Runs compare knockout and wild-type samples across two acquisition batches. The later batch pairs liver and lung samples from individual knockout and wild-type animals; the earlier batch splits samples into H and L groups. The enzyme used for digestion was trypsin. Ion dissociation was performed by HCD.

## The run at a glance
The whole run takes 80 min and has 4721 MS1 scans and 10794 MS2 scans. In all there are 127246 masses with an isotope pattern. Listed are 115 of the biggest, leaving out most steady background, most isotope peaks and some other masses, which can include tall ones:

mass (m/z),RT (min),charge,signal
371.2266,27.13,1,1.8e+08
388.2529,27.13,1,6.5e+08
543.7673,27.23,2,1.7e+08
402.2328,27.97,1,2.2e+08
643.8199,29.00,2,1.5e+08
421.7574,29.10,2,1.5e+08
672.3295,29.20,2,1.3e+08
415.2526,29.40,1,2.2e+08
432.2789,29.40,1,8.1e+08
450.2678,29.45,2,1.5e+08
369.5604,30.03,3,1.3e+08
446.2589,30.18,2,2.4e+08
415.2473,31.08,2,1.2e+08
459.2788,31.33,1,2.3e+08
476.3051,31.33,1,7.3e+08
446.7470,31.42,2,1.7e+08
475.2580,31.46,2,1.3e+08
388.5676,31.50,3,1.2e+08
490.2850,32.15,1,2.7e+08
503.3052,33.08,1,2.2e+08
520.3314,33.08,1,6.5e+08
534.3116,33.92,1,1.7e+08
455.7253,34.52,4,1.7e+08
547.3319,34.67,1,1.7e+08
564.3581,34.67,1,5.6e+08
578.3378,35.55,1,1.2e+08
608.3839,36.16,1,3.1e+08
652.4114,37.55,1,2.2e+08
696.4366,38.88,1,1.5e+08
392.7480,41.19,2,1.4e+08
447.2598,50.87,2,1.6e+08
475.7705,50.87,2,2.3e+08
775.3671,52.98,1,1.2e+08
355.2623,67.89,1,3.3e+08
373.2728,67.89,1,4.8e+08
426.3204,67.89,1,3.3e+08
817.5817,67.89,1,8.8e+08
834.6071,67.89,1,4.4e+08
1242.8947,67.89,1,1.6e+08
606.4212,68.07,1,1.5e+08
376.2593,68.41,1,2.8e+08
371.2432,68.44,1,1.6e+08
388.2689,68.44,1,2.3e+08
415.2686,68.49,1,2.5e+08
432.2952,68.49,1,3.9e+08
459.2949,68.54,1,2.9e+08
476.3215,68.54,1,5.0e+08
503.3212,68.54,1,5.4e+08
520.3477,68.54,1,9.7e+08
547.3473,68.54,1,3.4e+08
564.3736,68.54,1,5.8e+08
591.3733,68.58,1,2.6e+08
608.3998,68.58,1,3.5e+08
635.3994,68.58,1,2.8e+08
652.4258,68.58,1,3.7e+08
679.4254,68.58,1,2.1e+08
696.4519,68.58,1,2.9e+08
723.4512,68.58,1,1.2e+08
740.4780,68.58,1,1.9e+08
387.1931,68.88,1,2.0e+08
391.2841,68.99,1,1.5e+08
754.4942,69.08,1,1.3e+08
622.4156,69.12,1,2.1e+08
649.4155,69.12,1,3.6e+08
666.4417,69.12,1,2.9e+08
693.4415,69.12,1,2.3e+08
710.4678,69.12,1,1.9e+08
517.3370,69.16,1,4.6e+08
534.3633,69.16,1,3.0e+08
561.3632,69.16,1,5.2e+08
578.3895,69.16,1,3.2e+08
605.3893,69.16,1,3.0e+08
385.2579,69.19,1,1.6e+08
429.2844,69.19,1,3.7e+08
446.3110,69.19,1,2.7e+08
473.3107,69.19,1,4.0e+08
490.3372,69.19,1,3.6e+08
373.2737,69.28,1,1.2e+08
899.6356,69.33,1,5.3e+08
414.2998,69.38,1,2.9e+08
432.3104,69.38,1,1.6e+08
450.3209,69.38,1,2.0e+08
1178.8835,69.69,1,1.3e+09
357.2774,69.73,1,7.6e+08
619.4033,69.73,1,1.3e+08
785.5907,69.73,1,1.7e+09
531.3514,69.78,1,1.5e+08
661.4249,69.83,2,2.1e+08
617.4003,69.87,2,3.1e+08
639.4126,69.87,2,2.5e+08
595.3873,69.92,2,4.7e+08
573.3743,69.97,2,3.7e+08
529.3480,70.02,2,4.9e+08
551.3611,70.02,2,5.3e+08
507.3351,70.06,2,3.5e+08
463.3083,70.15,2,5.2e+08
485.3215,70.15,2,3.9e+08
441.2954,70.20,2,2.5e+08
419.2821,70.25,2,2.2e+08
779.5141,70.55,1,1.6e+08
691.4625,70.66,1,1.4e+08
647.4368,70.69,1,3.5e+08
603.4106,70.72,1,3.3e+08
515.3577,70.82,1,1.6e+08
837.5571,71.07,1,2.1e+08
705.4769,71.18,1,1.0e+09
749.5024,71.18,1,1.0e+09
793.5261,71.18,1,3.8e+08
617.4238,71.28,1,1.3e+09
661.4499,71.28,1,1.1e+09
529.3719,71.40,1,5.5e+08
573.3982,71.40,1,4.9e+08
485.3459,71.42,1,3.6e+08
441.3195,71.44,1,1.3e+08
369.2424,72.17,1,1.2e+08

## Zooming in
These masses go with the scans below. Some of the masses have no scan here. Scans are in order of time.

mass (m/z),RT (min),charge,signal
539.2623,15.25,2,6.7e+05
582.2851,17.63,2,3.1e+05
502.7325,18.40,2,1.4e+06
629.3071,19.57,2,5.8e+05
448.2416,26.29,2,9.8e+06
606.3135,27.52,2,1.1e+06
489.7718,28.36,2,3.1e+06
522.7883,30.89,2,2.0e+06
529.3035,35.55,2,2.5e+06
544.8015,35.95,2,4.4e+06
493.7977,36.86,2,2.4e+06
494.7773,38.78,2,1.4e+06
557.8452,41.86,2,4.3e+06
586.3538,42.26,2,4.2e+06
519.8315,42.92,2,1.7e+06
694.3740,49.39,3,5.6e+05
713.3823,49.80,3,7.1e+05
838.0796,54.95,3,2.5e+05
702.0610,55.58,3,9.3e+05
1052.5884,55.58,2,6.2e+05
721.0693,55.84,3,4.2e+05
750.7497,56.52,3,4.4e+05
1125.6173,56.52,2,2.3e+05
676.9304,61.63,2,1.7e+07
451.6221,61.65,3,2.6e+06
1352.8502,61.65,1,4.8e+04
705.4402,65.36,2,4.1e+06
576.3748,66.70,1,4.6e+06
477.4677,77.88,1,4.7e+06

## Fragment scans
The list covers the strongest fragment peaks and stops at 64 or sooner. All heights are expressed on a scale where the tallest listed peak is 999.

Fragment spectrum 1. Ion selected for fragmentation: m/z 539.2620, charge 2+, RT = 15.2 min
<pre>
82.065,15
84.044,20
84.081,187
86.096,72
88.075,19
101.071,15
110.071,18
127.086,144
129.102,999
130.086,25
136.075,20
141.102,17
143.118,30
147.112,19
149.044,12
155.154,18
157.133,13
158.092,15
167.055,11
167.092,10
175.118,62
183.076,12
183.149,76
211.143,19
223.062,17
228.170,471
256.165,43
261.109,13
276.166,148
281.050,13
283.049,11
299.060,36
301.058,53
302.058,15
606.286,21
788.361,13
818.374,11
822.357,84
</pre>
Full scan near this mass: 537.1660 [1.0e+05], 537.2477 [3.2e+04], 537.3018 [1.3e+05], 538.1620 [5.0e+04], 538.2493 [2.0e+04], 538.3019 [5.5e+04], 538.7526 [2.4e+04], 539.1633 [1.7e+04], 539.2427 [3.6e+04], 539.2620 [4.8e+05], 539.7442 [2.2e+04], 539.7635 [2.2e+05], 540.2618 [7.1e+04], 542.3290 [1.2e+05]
Fragment ions: 84.044: immonium E-H2O, 129.102: a1+, 158.092: y1-NH3+, 175.118: y1+, 228.170: a2+, 256.165: b2+, 276.166: y2+, 606.286: y5+, 822.357: y7+
Hits:
1) [Carbamidomethyl]-VVSETNDTR (confidence 0.45)

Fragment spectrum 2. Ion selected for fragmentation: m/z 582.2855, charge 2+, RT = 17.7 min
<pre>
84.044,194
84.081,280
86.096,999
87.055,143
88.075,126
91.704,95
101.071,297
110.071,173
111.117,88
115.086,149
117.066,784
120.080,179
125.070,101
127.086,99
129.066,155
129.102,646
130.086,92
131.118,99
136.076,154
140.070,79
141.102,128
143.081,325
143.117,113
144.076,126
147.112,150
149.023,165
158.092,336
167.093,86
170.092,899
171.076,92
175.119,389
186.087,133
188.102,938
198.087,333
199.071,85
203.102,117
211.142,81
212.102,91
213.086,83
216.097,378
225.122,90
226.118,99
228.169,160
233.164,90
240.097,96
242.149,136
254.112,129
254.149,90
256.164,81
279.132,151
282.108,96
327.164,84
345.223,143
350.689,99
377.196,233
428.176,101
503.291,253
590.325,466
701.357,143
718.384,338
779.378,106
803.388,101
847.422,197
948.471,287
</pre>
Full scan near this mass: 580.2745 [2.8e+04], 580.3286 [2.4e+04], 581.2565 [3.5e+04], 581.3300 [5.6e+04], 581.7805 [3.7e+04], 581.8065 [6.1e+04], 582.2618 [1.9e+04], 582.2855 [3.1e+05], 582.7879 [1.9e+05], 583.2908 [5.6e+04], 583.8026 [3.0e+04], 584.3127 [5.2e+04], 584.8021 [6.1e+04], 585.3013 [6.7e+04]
Fragment ions: 84.044: immonium E-H2O, 86.096: immonium L/I, 101.071: immonium Q, 117.066: a1+, 158.092: y1-NH3+, 175.119: y1+, 188.102: a2+, 198.087: b2-H2O+, 216.097: b2+, 345.223: y3+, 350.689: y7-H2O++, 428.176: b4-H2O+, 503.291: y5+, 590.325: y6+, 701.357: y7-NH3+, 718.384: y7+, 847.422: y8+, 948.471: y9+
Hits:
1) [Carbamidomethyl]-SATEQSGTGIR (confidence 0.70)

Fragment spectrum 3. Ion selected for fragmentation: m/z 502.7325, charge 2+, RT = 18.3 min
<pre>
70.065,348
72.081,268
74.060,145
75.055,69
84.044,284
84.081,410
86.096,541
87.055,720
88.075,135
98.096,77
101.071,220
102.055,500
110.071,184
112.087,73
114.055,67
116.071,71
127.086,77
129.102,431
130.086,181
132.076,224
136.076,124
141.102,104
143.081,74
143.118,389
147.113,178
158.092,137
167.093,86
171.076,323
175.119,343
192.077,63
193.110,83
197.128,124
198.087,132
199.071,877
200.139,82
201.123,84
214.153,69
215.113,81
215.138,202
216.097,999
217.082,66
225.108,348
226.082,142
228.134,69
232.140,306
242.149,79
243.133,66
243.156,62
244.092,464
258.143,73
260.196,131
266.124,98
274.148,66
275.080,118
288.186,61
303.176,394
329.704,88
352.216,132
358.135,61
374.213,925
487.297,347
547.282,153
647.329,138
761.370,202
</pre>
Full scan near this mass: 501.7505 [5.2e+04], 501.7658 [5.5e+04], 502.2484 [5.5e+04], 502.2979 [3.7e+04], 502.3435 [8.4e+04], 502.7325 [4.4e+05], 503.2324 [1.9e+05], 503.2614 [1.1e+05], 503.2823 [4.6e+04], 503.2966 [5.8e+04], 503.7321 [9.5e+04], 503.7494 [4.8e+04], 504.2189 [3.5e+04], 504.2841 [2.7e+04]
Fragment ions: 84.044: immonium E-H2O, 86.096: immonium L/I, 87.055: a1+, 102.055: immonium E, 112.087: immonium R-NH3, 143.081: AA internal, 158.092: y1-NH3+, 175.119: y1+, 215.113: y2-NH3+, 216.097: a2+, 226.082: b2-H2O+, 232.140: y2+, 244.092: b2+, 275.080: NC[Carbamidomethyl] internal, 303.176: y3+, 358.135: b3+, 374.213: y4+, 487.297: y5+, 647.329: y6+, 761.370: y7+
Hits:
1) [Carbamidomethyl]-GENC[Carbamidomethyl]IAAGR (confidence 0.70)

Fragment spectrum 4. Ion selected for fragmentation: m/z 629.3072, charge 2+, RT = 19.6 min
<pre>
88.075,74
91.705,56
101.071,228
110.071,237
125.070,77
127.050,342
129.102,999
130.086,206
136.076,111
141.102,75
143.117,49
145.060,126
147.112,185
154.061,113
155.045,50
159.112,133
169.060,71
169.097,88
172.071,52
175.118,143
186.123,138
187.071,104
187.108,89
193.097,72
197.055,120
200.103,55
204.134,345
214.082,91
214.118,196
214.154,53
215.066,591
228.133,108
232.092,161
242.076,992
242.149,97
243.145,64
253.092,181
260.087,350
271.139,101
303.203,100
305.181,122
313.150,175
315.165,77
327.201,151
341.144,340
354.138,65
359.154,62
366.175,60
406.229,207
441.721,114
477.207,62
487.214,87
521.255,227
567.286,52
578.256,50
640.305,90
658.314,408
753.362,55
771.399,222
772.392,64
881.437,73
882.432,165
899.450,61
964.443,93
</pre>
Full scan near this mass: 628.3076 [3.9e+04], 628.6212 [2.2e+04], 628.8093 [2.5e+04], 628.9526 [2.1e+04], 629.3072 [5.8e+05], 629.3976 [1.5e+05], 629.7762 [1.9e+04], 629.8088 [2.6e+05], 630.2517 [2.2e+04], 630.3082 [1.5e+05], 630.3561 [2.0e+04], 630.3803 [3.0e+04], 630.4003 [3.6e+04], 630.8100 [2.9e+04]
Fragment ions: 101.071: immonium Q, 110.071: immonium H, 129.102: y1-H2O+, 130.086: y1-NH3+, 145.060: a1+, 147.112: y1+, 186.123: y2-H2O+, 187.108: y2-NH3+, 204.134: y2+, 214.154: QI-CO internal, 228.133: VQ internal, 232.092: a2+, 242.076: b2-H2O+, 242.149: QI internal, 253.092: HD internal, 260.087: b2+, 305.181: y3+, 315.165: SVQ internal, 341.144: b3-H2O+, 354.138: HDT internal, 359.154: b3+, 366.175: IHD internal, 406.229: y4+, 441.721: y8-NH3++, 487.214: b4+, 521.255: y5+, 640.305: y6-H2O+, 658.314: y6+, 771.399: y7+, 881.437: y8-H2O+, 882.432: y8-NH3+, 899.450: y8+
Hits:
1) [Carbamidomethyl]-DSVQIHDTTGK (confidence 0.75)

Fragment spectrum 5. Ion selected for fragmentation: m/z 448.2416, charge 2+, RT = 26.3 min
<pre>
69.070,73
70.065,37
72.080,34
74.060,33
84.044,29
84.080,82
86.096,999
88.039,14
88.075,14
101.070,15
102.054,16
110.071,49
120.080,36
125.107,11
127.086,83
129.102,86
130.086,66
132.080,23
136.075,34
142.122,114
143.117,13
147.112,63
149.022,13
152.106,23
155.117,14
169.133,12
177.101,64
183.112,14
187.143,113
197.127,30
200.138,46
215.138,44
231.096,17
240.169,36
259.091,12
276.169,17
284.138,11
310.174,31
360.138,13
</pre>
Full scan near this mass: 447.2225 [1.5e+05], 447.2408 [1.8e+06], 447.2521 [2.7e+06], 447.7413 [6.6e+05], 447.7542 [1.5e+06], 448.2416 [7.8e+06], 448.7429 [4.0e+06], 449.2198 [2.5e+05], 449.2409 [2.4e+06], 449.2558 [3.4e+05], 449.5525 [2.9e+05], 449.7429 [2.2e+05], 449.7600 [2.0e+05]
Fragment ions: none made
Hits: not identified

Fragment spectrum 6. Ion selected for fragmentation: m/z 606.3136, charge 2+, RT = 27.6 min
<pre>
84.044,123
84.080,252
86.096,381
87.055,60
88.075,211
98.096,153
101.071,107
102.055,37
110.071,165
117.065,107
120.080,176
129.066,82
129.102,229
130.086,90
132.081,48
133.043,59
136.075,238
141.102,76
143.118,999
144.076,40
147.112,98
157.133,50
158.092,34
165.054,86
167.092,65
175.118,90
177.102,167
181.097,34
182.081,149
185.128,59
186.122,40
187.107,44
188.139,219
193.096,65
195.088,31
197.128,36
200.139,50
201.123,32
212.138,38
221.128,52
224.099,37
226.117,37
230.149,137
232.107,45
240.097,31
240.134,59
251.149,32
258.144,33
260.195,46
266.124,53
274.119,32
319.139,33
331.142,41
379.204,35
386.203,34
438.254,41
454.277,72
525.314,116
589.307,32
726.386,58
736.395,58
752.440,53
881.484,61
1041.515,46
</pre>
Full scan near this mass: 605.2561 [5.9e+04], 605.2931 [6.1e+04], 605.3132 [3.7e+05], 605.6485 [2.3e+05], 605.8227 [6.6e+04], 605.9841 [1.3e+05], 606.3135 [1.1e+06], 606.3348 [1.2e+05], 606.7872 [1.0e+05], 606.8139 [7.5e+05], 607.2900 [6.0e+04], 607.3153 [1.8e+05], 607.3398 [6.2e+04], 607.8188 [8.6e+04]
Fragment ions: 84.044: immonium E-H2O, 84.080: immonium K-NH3, 86.096: immonium L/I, 87.055: immonium N, 102.055: immonium E, 110.071: immonium H, 129.102: y1-H2O+, 130.086: y1-NH3+, 133.043: immonium C(cam), 143.118: a1+, 147.112: y1+, 260.195: y2+, 266.124: AGH internal, 331.142: b2+, 454.277: y4+, 525.314: y5+, 752.440: y7+, 881.484: y8+, 1041.515: y9+
Hits:
1) [Carbamidomethyl]-LC[Carbamidomethyl]ENIAGHLK (confidence 0.75)

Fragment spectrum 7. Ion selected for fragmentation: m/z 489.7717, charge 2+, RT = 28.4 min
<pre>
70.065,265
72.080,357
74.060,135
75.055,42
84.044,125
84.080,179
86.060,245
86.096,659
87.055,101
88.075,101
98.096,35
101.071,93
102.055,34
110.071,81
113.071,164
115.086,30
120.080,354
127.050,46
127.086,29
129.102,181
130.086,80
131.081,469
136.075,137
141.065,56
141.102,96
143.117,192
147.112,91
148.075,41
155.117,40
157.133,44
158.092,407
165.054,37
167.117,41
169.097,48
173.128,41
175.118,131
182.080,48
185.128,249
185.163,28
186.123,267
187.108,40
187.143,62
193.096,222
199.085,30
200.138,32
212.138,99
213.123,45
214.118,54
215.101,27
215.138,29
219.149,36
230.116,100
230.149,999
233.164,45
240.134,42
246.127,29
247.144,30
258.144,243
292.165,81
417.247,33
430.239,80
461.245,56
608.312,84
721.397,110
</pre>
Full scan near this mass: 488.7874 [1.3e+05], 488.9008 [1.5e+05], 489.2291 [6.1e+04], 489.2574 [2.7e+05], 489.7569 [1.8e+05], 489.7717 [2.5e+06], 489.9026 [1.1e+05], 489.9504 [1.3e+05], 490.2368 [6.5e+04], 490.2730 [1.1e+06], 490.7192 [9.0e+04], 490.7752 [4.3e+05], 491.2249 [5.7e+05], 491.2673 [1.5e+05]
Fragment ions: 72.080: immonium V, 74.060: immonium T, 84.044: immonium Q-NH3, 86.096: immonium L/I, 101.071: immonium Q, 120.080: immonium F, 131.081: a1+, 158.092: y1-NH3+, 175.118: y1+, 230.149: a2+, 240.134: b2-H2O+, 258.144: b2+, 461.245: y4+, 608.312: y5+, 721.397: y6+
Hits:
1) [Carbamidomethyl]-TVIFTQGR (confidence 0.25)
2) KEIFSAQR (confidence 0.15)

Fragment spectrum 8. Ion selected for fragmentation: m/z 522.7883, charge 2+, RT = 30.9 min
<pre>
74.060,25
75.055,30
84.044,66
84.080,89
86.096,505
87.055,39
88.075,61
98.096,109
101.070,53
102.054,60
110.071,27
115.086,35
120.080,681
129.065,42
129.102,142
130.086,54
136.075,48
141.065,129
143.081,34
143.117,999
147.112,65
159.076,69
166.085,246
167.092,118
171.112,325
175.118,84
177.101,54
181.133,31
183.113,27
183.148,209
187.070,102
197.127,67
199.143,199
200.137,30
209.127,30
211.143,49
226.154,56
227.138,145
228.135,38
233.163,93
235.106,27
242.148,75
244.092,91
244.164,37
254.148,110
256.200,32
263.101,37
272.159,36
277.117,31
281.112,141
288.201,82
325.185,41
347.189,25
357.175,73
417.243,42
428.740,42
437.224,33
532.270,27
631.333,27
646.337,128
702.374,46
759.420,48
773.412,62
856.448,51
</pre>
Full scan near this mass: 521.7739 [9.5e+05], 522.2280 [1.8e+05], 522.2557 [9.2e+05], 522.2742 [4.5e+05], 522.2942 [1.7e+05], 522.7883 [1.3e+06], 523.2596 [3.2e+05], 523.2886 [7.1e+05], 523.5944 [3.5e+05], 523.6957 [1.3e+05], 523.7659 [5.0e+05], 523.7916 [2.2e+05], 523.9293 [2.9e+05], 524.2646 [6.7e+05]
Fragment ions: 74.060: immonium T, 84.044: immonium E-H2O, 86.096: immonium L/I, 102.054: immonium E, 143.117: a1+, 171.112: b1+, 175.118: y1+, 242.148: AAV internal, 244.164: a2+, 254.148: b2-H2O+, 272.159: b2+, 288.201: y2+, 325.185: b3-H2O+, 357.175: AAVD internal, 417.243: y3+, 532.270: y4+, 631.333: y5+, 702.374: y6+, 773.412: y7+, 856.448: y8-H2O+
Hits:
1) [Carbamidomethyl]-LTAAVDELR (confidence 0.90)

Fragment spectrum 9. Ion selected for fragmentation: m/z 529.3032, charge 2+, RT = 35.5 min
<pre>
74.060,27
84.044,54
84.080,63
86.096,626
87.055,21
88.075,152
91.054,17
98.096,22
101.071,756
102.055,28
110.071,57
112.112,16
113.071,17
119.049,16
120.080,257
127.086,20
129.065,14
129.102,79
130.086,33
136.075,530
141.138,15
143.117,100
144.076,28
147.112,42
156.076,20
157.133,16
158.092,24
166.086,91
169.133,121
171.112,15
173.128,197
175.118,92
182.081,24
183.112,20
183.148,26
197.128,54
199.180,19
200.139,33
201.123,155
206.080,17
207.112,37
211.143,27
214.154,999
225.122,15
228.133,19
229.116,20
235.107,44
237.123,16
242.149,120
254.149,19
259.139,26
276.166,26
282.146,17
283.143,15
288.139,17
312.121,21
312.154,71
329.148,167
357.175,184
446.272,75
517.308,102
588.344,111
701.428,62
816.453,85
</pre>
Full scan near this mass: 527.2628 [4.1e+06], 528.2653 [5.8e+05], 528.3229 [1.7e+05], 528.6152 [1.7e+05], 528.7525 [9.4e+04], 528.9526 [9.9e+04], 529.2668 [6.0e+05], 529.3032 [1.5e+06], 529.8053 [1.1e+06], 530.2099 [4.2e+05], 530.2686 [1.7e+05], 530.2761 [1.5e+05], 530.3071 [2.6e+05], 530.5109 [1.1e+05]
Fragment ions: 74.060: immonium T, 86.096: immonium L/I, 101.071: a1+, 129.065: b1+, 143.117: GI-CO internal, 158.092: y1-NH3+, 171.112: GI internal, 175.118: y1+, 201.123: LD-CO internal, 214.154: a2+, 229.116: LD internal, 242.149: b2+, 259.139: y2-NH3+, 276.166: y2+, 357.175: b3+, 446.272: y4+, 517.308: y5+, 588.344: y6+, 701.428: y7+, 816.453: y8+
Hits:
1) [Carbamidomethyl]-ALDLAAGITR (confidence 0.90)

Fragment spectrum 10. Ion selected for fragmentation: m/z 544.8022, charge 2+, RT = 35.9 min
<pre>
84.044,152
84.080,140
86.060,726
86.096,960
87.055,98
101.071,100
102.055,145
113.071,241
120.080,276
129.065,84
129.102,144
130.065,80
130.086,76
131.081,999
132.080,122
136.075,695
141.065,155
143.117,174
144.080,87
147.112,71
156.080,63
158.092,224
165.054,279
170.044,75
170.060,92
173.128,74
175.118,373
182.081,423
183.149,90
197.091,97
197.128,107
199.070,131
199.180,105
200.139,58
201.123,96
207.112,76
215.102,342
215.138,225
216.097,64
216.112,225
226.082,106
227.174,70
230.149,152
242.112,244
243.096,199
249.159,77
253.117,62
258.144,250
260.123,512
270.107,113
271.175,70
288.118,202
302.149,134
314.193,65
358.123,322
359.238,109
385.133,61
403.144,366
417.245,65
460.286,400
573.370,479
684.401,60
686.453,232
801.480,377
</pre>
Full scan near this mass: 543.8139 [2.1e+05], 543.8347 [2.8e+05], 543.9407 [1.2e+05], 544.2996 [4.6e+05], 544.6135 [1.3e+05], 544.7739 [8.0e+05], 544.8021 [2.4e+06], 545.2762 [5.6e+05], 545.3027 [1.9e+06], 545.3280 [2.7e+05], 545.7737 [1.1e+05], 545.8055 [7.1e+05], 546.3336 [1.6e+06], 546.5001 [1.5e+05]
Fragment ions: 84.044: immonium E-H2O, 86.096: immonium L/I, 102.055: immonium E, 131.081: a1+, 158.092: y1-NH3+, 175.118: y1+, 197.128: IT-H2O internal, 199.180: II-CO internal, 215.138: IT internal, 227.174: II internal, 260.123: a2+, 270.107: b2-H2O+, 271.175: y2-NH3+, 288.118: b2+, 359.238: y3+, 385.133: b3-H2O+, 403.144: b3+, 460.286: y4+, 573.370: y5+, 686.453: y6+, 801.480: y7+
Hits:
1) [Carbamidomethyl]-TEDIITAIR (confidence 0.65)
2) TE[Carbamidomethyl]DIITAIR (confidence 0.05)

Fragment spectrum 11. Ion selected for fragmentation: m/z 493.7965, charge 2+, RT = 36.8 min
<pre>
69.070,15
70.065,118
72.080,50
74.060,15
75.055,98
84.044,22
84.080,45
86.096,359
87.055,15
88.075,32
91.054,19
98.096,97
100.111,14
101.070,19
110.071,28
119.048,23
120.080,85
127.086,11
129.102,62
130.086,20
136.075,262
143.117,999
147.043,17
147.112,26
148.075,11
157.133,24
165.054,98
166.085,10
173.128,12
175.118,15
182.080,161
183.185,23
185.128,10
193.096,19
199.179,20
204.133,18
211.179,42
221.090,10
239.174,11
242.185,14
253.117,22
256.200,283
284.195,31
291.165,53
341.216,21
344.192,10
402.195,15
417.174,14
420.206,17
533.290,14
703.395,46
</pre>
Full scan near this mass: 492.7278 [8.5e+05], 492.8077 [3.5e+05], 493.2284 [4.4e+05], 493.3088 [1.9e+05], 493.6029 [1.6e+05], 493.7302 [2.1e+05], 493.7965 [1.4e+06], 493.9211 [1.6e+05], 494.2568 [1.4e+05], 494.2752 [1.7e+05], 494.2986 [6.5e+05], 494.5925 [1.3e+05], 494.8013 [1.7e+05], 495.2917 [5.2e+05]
Fragment ions: 84.044: immonium E-H2O, 84.080: immonium K-NH3, 86.096: immonium L/I, 129.102: y1-H2O+, 130.086: y1-NH3+, 143.117: a1+, 147.112: y1+, 204.133: y2+, 256.200: a2+, 284.195: b2+, 291.165: y3+, 341.216: b3+, 402.195: y4-H2O+, 420.206: y4+, 533.290: y5+, 703.395: y7+
Hits:
1) [Carbamidomethyl]-ILGLIESGK (confidence 0.75)

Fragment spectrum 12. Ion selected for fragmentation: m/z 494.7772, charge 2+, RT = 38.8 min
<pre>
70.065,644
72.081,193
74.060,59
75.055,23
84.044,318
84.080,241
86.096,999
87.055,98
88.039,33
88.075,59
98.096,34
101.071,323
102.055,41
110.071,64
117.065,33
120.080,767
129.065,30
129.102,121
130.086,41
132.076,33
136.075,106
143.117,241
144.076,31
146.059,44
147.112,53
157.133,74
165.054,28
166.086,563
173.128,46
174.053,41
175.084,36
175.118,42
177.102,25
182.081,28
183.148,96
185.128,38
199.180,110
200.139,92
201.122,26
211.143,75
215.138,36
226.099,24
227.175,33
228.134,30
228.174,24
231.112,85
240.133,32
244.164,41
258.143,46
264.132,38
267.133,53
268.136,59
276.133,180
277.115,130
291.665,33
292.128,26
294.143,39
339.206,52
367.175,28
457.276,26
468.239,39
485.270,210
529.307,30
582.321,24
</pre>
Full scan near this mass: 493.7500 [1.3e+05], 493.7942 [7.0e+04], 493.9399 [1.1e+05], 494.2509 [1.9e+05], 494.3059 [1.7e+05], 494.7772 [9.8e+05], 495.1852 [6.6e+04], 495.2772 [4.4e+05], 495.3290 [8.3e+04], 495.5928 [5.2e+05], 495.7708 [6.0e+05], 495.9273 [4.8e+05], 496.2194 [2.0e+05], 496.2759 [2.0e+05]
Fragment ions: 70.065: immonium P, 84.044: immonium E-H2O, 84.080: immonium K-NH3, 86.096: immonium L/I, 87.055: immonium N, 101.071: immonium Q, 102.055: immonium E, 120.080: immonium F, 166.086: y1+, 183.148: IP-CO internal, 200.139: NI-CO internal, 211.143: IP internal, 228.134: NI internal, 240.133: b2-H2O+, 258.143: b2+, 276.133: y2-H2O+, 277.115: y2-NH3+, 291.665: b5++, 294.143: y2+, 457.276: a4+, 468.239: b4-NH3+, 485.270: b4+, 582.321: b5+
Hits:
1) KENIPLQF (confidence 0.98)

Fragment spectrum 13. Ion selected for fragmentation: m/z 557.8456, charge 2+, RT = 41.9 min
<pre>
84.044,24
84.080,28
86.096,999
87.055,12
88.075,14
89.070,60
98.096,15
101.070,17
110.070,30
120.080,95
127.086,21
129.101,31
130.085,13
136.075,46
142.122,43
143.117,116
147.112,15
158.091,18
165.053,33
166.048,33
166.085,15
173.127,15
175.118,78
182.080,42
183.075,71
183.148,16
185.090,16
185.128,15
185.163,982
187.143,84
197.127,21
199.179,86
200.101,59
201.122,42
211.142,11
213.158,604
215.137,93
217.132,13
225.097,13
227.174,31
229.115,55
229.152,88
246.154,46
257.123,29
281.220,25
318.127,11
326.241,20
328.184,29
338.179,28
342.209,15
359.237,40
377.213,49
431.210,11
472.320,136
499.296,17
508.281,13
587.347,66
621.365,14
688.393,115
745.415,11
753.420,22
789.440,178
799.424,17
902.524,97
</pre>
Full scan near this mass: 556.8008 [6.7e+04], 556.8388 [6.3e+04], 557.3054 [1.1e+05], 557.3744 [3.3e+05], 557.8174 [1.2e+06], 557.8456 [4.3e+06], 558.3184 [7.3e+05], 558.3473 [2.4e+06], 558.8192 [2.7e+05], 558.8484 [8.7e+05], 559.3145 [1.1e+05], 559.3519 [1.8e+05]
Fragment ions: 86.096: immonium L/I, 158.091: y1-NH3+, 175.118: y1+, 185.128: LA internal, 185.163: a2+, 187.143: IT-CO internal, 197.127: IT-H2O internal, 199.179: LI-CO internal, 201.122: DL-CO internal, 213.158: b2+, 215.137: IT internal, 227.174: LI internal, 229.115: DL internal, 246.154: y2+, 318.127: TTD internal, 326.241: b3+, 342.209: y3-NH3+, 359.237: y3+, 431.210: ITTD internal, 472.320: y4+, 499.296: y9-H2O++, 587.347: y5+, 688.393: y6+, 789.440: y7+, 902.524: y8+
Hits:
1) VLITTDLLAR (confidence 0.99)

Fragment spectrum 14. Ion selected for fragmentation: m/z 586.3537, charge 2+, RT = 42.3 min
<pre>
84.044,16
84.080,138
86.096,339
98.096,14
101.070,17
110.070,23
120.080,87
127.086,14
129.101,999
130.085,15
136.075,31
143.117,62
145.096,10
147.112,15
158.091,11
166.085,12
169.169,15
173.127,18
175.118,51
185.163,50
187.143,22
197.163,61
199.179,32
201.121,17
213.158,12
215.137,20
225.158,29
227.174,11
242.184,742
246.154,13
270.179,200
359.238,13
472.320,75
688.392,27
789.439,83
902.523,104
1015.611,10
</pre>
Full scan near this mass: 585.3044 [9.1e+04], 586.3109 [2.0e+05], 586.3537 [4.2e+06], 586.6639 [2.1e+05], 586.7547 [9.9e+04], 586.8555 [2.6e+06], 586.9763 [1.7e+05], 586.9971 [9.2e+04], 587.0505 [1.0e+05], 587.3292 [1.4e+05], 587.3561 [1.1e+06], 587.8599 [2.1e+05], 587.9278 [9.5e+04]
Relative to scan 13, this peptide measures about 57.02 Da heavier. Recurring here: that scan's y1+, y2+, y3+, y4+, y6+, y7+ and y8+. Moved by the same mass: that scan's b2+ to 270.179.
Fragment ions: 86.096: immonium L/I, 129.101: a1+, 158.091: y1-NH3+, 175.118: y1+, 187.143: IT-CO internal, 199.179: LI-CO internal, 215.137: IT internal, 227.174: LI internal, 242.184: a2+, 246.154: y2+, 270.179: b2+, 359.238: y3+, 472.320: y4+, 688.392: y6+, 789.439: y7+, 902.523: y8+, 1015.611: y9+
Hits:
1) [Carbamidomethyl]-VLITTDLLAR (confidence 0.90)

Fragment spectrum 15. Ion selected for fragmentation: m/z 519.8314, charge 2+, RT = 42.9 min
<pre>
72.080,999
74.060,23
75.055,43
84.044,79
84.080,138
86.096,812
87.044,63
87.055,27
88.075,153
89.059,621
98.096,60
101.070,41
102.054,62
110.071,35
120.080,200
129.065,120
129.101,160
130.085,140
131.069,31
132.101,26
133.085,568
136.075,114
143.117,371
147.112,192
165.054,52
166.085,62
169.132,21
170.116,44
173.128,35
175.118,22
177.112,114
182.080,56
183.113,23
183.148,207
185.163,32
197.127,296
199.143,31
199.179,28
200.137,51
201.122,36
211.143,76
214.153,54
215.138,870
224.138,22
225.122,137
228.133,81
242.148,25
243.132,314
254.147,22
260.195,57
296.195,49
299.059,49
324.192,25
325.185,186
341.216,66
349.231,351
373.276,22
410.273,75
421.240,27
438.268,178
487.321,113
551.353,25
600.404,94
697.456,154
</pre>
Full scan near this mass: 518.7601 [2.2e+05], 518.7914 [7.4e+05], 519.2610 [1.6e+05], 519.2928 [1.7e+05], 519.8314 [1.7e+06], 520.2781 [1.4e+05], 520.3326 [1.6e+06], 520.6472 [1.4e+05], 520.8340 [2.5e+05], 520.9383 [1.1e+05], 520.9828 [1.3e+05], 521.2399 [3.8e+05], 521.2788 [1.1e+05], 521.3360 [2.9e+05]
Fragment ions: 72.080: immonium V, 84.044: immonium E-H2O, 84.080: immonium K-NH3, 86.096: immonium L/I, 87.055: immonium N, 102.054: a1+, 129.101: y1-H2O+, 130.085: y1-NH3+, 147.112: y1+, 169.132: VP-CO internal, 183.148: PI-CO internal, 197.127: VP internal, 200.137: IN-CO internal, 211.143: PI internal, 215.138: a2+, 225.122: b2-H2O+, 228.133: IN internal, 243.132: b2+, 260.195: y2+, 324.192: b3-H2O+, 325.185: PIN internal, 341.216: INL internal, 349.231: y6++, 373.276: y3+, 421.240: b4-H2O+, 438.268: PINL internal, 487.321: y4+, 551.353: PINLI internal, 600.404: y5+, 697.456: y6+
Hits:
1) EIVPINLIK (confidence 0.99)

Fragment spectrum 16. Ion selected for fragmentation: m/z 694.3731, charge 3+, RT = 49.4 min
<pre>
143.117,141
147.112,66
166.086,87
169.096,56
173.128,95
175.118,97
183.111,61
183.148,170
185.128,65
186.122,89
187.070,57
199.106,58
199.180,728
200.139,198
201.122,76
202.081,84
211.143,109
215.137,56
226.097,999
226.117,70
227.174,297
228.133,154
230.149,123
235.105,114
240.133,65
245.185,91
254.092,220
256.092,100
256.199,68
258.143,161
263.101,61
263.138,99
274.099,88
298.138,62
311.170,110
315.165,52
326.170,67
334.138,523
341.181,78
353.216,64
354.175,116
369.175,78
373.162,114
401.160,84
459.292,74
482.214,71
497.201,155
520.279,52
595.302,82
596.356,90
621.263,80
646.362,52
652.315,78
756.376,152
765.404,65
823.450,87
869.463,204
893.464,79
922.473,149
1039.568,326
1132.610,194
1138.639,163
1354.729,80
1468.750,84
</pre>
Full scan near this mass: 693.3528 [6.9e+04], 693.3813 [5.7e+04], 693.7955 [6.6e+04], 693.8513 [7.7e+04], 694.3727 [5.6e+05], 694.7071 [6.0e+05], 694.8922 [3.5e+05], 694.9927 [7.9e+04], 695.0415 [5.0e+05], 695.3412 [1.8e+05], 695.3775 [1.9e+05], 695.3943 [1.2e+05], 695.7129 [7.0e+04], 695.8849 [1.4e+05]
Fragment ions: 147.112: y1+, 199.180: a2+, 227.174: b2+, 230.149: y4++, 258.143: y2-NH3+, 315.165: SIN internal, 459.292: y4+, 482.214: LC[Carbamidomethyl]HA internal, 520.279: y9++, 595.302: y16+++, 596.356: y5+, 756.376: y6+, 869.463: y7+, 1039.568: y9+, 1138.639: y10+, 1354.729: y12+, 1468.750: y13+
Hits:
1) ILADSINSEVGILC[Carbamidomethyl]HALQK (confidence 0.99)

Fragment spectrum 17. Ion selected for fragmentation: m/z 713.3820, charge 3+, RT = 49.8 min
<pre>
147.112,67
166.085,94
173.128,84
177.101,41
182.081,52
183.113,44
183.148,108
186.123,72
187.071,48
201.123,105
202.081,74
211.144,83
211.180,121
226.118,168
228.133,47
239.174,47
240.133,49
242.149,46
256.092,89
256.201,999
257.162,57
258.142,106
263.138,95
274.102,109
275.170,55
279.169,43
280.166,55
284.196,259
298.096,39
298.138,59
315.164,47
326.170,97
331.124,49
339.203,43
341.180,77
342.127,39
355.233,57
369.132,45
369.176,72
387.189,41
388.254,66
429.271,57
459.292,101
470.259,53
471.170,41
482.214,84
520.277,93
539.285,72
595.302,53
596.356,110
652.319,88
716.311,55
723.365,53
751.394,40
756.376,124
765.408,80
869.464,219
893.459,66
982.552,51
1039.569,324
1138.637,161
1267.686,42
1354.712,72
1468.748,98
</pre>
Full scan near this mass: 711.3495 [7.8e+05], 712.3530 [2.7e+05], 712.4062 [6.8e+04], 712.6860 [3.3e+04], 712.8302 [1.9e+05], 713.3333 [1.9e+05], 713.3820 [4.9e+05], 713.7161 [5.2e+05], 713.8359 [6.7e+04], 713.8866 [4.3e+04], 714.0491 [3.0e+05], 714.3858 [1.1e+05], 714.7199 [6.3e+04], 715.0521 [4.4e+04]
Compared with scan 16, this peptide measures about 57.03 Da heavier. Shared peaks include that scan's y5+, y6+, y7+, y9+, y10+, y12+, y13+ and y16+++. Moved by the same mass: that scan's b2+ to 284.196.
Fragment ions: 147.112: y1+, 173.128: SI-CO internal, 183.113: SI-H2O internal, 187.071: AD internal, 201.123: SI internal, 202.081: NS internal, 228.133: IN internal, 242.149: LQ internal, 256.092: ADS-H2O internal, 256.201: a2+, 257.162: y2-H2O+, 258.142: y2-NH3+, 274.102: ADS internal, 275.170: y2+, 284.196: b2+, 298.096: C[Carbamidomethyl]H internal, 315.164: SIN internal, 331.124: NSE internal, 355.233: b3+, 369.132: C[Carbamidomethyl]HA internal, 387.189: LADS internal, 388.254: y3+, 459.292: y4+, 470.259: b4+, 482.214: LC[Carbamidomethyl]HA internal, 539.285: b5-H2O+, 595.302: y16+++, 596.356: y5+, 756.376: y6+, 869.464: y7+, 982.552: y8+, 1039.569: y9+, 1138.637: y10+, 1267.686: y11+, 1354.712: y12+, 1468.748: y13+
Hits:
1) [Carbamidomethyl]-ILADSINSEVGILC[Carbamidomethyl]HALQK (confidence 0.70)

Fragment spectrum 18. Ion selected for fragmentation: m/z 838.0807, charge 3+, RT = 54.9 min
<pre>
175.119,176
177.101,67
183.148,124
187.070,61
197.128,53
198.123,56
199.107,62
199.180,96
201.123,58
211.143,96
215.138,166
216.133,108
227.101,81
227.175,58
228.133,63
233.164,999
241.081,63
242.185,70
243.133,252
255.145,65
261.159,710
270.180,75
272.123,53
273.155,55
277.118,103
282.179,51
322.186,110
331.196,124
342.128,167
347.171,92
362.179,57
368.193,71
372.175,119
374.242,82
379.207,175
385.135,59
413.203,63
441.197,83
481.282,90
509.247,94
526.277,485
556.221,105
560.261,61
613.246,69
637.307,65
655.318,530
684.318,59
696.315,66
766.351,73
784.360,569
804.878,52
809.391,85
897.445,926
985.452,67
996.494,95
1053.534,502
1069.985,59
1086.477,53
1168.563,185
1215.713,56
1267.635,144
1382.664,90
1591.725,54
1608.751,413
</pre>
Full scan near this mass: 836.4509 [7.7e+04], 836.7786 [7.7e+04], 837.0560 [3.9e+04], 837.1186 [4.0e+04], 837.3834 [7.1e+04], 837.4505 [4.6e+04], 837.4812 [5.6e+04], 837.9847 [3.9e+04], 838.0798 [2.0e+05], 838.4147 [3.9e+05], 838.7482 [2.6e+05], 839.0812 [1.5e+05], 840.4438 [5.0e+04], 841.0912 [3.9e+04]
Fragment ions: 175.119: y1+, 187.070: EG internal, 198.123: SK-H2O internal, 199.107: PE-CO internal, 199.180: LI-CO internal, 215.138: IE-CO internal, 216.133: SK internal, 227.101: PE internal, 227.175: LI internal, 233.164: a2+, 243.133: IE internal, 255.145: GSK-H2O internal, 261.159: b2+, 270.180: GVL internal, 272.123: VDG internal, 273.155: GSK internal, 277.118: EF internal, 322.186: y2+, 342.128: PED internal, 362.179: y3-NH3+, 372.175: IEE internal, 374.242: b3+, 379.207: y3+, 441.197: PEDV internal, 509.247: y4-NH3+, 526.277: y4+, 556.221: PEDVD internal, 613.246: PEDVDG internal, 637.307: y5-H2O+, 655.318: y5+, 766.351: y6-H2O+, 784.360: y6+, 804.878: y14++, 897.445: y7+, 1053.534: y9+, 1069.985: y19++, 1168.563: y10+, 1267.635: y11+, 1382.664: y12+, 1591.725: y14-NH3+, 1608.751: y14+
Hits:
1) FLIEEGSKPEDVDGVLEEFGFR (confidence 0.99)

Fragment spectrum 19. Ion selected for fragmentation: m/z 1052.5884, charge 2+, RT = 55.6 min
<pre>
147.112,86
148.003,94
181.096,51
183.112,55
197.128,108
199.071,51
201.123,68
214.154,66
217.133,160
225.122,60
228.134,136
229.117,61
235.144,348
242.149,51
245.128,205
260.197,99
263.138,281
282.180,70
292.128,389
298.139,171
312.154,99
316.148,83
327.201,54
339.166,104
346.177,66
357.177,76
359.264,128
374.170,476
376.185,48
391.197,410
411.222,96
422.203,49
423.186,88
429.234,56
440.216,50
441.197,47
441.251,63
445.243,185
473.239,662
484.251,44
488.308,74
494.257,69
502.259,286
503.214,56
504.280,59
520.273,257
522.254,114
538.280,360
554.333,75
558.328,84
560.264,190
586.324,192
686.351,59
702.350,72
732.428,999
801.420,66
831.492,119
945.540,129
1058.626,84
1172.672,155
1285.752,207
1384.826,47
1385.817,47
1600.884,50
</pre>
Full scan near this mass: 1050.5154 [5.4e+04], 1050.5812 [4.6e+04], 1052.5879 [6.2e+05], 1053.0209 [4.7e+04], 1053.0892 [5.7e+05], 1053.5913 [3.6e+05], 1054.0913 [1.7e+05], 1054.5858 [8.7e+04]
Fragment ions: 147.112: y1+, 183.112: TV-H2O internal, 197.128: VP internal, 201.123: TV internal, 214.154: QI-CO internal, 228.134: IN internal, 229.117: ID internal, 235.144: a2+, 242.149: QI internal, 245.128: b2-H2O+, 260.197: y2+, 263.138: b2+, 292.128: YQ internal, 298.139: DTV-H2O internal, 316.148: DTV internal, 327.201: VIN internal, 357.177: QID internal, 359.264: y3+, 374.170: b3-NH3+, 376.185: FEV internal, 391.197: b3+, 429.234: IDTV internal, 473.239: VPFE internal, 488.308: y4+, 504.280: b4+, 586.324: PFEVI internal, 702.350: b6-H2O+, 732.428: y6+, 801.420: b7-H2O+, 831.492: y7+, 945.540: y8+, 1058.626: y9+, 1172.672: y10+, 1285.752: y11+, 1384.826: y12+, 1600.884: y14+
Hits:
1) VYQIDTVINLNVPFEVIK (confidence 0.99)

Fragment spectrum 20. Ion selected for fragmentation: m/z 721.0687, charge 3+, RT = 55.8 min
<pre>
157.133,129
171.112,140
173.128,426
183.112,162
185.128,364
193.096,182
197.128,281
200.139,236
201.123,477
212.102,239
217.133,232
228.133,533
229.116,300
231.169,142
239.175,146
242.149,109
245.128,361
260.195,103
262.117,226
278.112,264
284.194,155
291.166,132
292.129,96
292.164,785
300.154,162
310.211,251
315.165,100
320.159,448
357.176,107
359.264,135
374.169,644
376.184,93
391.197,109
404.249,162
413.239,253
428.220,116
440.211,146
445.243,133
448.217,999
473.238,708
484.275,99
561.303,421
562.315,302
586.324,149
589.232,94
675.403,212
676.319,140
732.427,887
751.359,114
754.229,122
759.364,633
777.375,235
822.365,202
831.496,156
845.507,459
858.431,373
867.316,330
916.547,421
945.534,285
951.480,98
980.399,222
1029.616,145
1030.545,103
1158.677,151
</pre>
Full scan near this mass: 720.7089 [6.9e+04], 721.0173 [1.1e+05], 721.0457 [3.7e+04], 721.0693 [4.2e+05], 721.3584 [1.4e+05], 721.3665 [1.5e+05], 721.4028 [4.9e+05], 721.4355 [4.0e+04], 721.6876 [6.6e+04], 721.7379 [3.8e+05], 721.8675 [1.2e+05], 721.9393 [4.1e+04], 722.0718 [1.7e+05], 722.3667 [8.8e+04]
Compared with scan 19, the neutral mass is about 57.02 Da heavier. The peaks in common include scan 19's y2+, y3+, y6+, y7+ and y8+. Shifted by that mass: that scan's b2+ to 320.159, b3+ to 448.217, b4+ to 561.303.
Fragment ions: 260.195: y2+, 292.164: a2+, 320.159: b2+, 357.176: QID internal, 359.264: y3+, 374.169: PFE internal, 376.184: FEV internal, 448.217: b3+, 473.238: VPFE internal, 561.303: b4+, 586.324: PFEVI internal, 732.427: y6+, 759.364: b6-H2O+, 777.375: b6+, 831.496: y7+, 858.431: b7-H2O+, 945.534: y8+
Hits:
1) [Carbamidomethyl]-VYQIDTVINLNVPFEVIK (confidence 0.75)

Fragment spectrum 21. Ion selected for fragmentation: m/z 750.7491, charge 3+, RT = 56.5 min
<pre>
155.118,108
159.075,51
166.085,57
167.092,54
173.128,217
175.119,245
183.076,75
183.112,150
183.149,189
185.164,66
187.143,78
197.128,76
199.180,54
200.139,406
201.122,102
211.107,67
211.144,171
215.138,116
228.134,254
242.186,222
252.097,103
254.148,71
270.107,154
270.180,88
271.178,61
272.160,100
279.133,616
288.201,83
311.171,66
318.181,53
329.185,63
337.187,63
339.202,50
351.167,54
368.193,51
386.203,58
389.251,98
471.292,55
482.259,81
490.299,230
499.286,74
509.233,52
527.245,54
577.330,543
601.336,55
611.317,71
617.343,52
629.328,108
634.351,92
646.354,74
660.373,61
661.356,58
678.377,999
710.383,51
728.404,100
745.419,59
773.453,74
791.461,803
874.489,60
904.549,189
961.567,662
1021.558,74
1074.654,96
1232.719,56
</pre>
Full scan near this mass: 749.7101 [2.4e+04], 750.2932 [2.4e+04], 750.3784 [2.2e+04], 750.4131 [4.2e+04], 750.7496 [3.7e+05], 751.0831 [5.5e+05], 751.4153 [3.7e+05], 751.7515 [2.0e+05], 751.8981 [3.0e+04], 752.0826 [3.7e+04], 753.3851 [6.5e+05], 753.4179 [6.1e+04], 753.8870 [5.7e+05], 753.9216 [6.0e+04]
Fragment ions: 159.075: TG internal, 175.119: y1+, 187.143: LT-CO internal, 197.128: LT-H2O internal, 200.139: a2+, 211.107: b2-NH3+, 215.138: LT internal, 228.134: b2+, 254.148: LTG-H2O internal, 271.178: y2-NH3+, 272.160: LTG internal, 288.201: y2+, 311.171: b3-H2O+, 318.181: GLF internal, 329.185: b3+, 368.193: b4-H2O+, 386.203: b4+, 389.251: y3+, 471.292: a5+, 482.259: b5-NH3+, 490.299: y4+, 499.286: b5+, 577.330: y5+, 629.328: b6-NH3+, 646.354: b6+, 660.373: y6-H2O+, 661.356: y6-NH3+, 678.377: y6+, 728.404: b7-NH3+, 745.419: b7+, 773.453: y7-H2O+, 791.461: y7+, 904.549: y8+, 961.567: y9+, 1074.654: y10+, 1232.719: y12+
Hits:
1) NLTGLFVGSEGTLGIITSTTLR (confidence 0.99)

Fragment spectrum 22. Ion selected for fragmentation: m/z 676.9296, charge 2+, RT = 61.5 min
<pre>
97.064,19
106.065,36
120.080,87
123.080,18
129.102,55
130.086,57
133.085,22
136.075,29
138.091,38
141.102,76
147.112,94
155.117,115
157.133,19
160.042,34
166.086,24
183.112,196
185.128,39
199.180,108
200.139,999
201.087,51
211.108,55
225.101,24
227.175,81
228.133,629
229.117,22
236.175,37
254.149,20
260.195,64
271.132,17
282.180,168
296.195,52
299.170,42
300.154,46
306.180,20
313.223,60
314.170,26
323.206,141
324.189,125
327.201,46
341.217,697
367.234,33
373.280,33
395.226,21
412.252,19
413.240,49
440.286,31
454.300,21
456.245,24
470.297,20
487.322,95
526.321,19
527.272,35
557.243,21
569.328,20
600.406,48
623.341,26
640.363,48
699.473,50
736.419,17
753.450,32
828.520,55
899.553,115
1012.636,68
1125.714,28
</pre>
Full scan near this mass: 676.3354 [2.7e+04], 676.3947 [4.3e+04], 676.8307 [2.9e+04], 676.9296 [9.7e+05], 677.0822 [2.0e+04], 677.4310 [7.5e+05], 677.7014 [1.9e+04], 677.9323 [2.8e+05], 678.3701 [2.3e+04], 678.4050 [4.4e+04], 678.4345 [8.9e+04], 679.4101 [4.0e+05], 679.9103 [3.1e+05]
Fragment ions: 129.102: y1-H2O+, 130.086: y1-NH3+, 147.112: y1+, 157.133: LA-CO internal, 185.128: LA internal, 199.180: LL-CO internal, 200.139: a2+, 201.087: AE internal, 211.108: b2-NH3+, 227.175: LL internal, 228.133: b2+, 229.117: EV internal, 260.195: y2+, 300.154: AEV internal, 313.223: a3+, 314.170: LAE internal, 323.206: b3-H2O+, 324.189: b3-NH3+, 327.201: VIN internal, 341.217: b3+, 373.280: y3+, 413.240: LAEV internal, 440.286: VINI internal, 454.300: b4+, 456.245: EVIN internal, 470.297: y4-NH3+, 487.322: y4+, 600.406: y5+, 699.473: y6+, 736.419: b7-NH3+, 753.450: b7+, 828.520: y7+, 899.553: y8+, 1012.636: y9+, 1125.714: y10+
Hits:
1) NLLLAEVINIIK (confidence 0.99)

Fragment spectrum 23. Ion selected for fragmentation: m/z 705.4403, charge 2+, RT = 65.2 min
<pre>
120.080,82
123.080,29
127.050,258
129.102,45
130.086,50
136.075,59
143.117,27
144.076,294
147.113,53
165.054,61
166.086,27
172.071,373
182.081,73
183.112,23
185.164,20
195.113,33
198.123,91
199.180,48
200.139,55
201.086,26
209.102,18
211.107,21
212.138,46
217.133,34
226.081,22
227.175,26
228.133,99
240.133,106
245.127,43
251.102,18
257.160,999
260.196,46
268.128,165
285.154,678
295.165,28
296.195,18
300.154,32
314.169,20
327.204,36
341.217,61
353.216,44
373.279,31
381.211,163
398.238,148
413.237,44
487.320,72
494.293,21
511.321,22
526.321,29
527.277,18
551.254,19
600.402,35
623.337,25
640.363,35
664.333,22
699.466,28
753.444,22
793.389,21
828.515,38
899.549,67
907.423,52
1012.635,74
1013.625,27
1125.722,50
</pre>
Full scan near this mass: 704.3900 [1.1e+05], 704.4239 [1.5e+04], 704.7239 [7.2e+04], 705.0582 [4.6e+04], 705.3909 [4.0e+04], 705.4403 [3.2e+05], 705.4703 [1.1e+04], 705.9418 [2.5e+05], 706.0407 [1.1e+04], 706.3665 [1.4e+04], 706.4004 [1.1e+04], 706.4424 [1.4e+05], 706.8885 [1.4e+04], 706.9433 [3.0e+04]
Relative to scan 22, this peptide measures about 57.02 Da heavier. The peaks in common include scan 22's y3+, y4+, y5+, y6+, y7+, y8+, y9+ and y10+. Shifted by that mass: scan 22's b2+ to 285.154, b3+ to 398.238, b4+ to 511.321.
Fragment ions: 129.102: y1-H2O+, 130.086: y1-NH3+, 144.076: a1+, 147.113: y1+, 172.071: b1+, 199.180: LL-CO internal, 200.139: IN-CO internal, 201.086: AE internal, 227.175: LL internal, 228.133: IN internal, 257.160: a2+, 260.196: y2+, 268.128: b2-NH3+, 285.154: b2+, 300.154: AEV internal, 314.169: LAE internal, 341.217: INI internal, 373.279: y3+, 381.211: b3-NH3+, 398.238: b3+, 413.237: LAEV internal, 487.320: y4+, 494.293: b4-NH3+, 511.321: b4+, 600.402: y5+, 699.466: y6+, 828.515: y7+, 899.549: y8+, 1012.635: y9+, 1125.722: y10+
Hits:
1) [Carbamidomethyl]-NLLLAEVINIIK (confidence 0.80)

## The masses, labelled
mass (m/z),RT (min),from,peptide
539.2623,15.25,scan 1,[Carbamidomethyl]-VVSETNDTR (only a guess)
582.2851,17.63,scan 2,[Carbamidomethyl]-SATEQSGTGIR (uncertain)
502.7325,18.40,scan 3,[Carbamidomethyl]-GENC[Carbamidomethyl]IAAGR (uncertain)
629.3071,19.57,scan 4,[Carbamidomethyl]-DSVQIHDTTGK (uncertain)
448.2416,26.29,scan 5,unknown
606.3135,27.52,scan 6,[Carbamidomethyl]-LC[Carbamidomethyl]ENIAGHLK (uncertain)
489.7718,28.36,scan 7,[Carbamidomethyl]-TVIFTQGR (only a guess)
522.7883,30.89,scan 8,[Carbamidomethyl]-LTAAVDELR
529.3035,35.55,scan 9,[Carbamidomethyl]-ALDLAAGITR
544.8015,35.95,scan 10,[Carbamidomethyl]-TEDIITAIR (uncertain)
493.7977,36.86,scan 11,[Carbamidomethyl]-ILGLIESGK (uncertain)
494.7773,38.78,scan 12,KENIPLQF
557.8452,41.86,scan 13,VLITTDLLAR
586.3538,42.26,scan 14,[Carbamidomethyl]-VLITTDLLAR
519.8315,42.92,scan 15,EIVPINLIK
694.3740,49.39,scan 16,ILADSINSEVGILC[Carbamidomethyl]HALQK
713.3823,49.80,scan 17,[Carbamidomethyl]-ILADSINSEVGILC[Carbamidomethyl]HALQK (uncertain)
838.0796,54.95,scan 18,FLIEEGSKPEDVDGVLEEFGFR
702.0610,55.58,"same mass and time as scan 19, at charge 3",VYQIDTVINLNVPFEVIK
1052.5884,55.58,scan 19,VYQIDTVINLNVPFEVIK
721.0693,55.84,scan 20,[Carbamidomethyl]-VYQIDTVINLNVPFEVIK (uncertain)
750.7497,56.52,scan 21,NLTGLFVGSEGTLGIITSTTLR
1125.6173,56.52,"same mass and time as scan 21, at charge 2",NLTGLFVGSEGTLGIITSTTLR
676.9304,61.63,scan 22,NLLLAEVINIIK
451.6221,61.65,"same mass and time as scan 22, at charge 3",NLLLAEVINIIK
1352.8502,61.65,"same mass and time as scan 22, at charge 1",NLLLAEVINIIK
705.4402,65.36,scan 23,[Carbamidomethyl]-NLLLAEVINIIK (uncertain)
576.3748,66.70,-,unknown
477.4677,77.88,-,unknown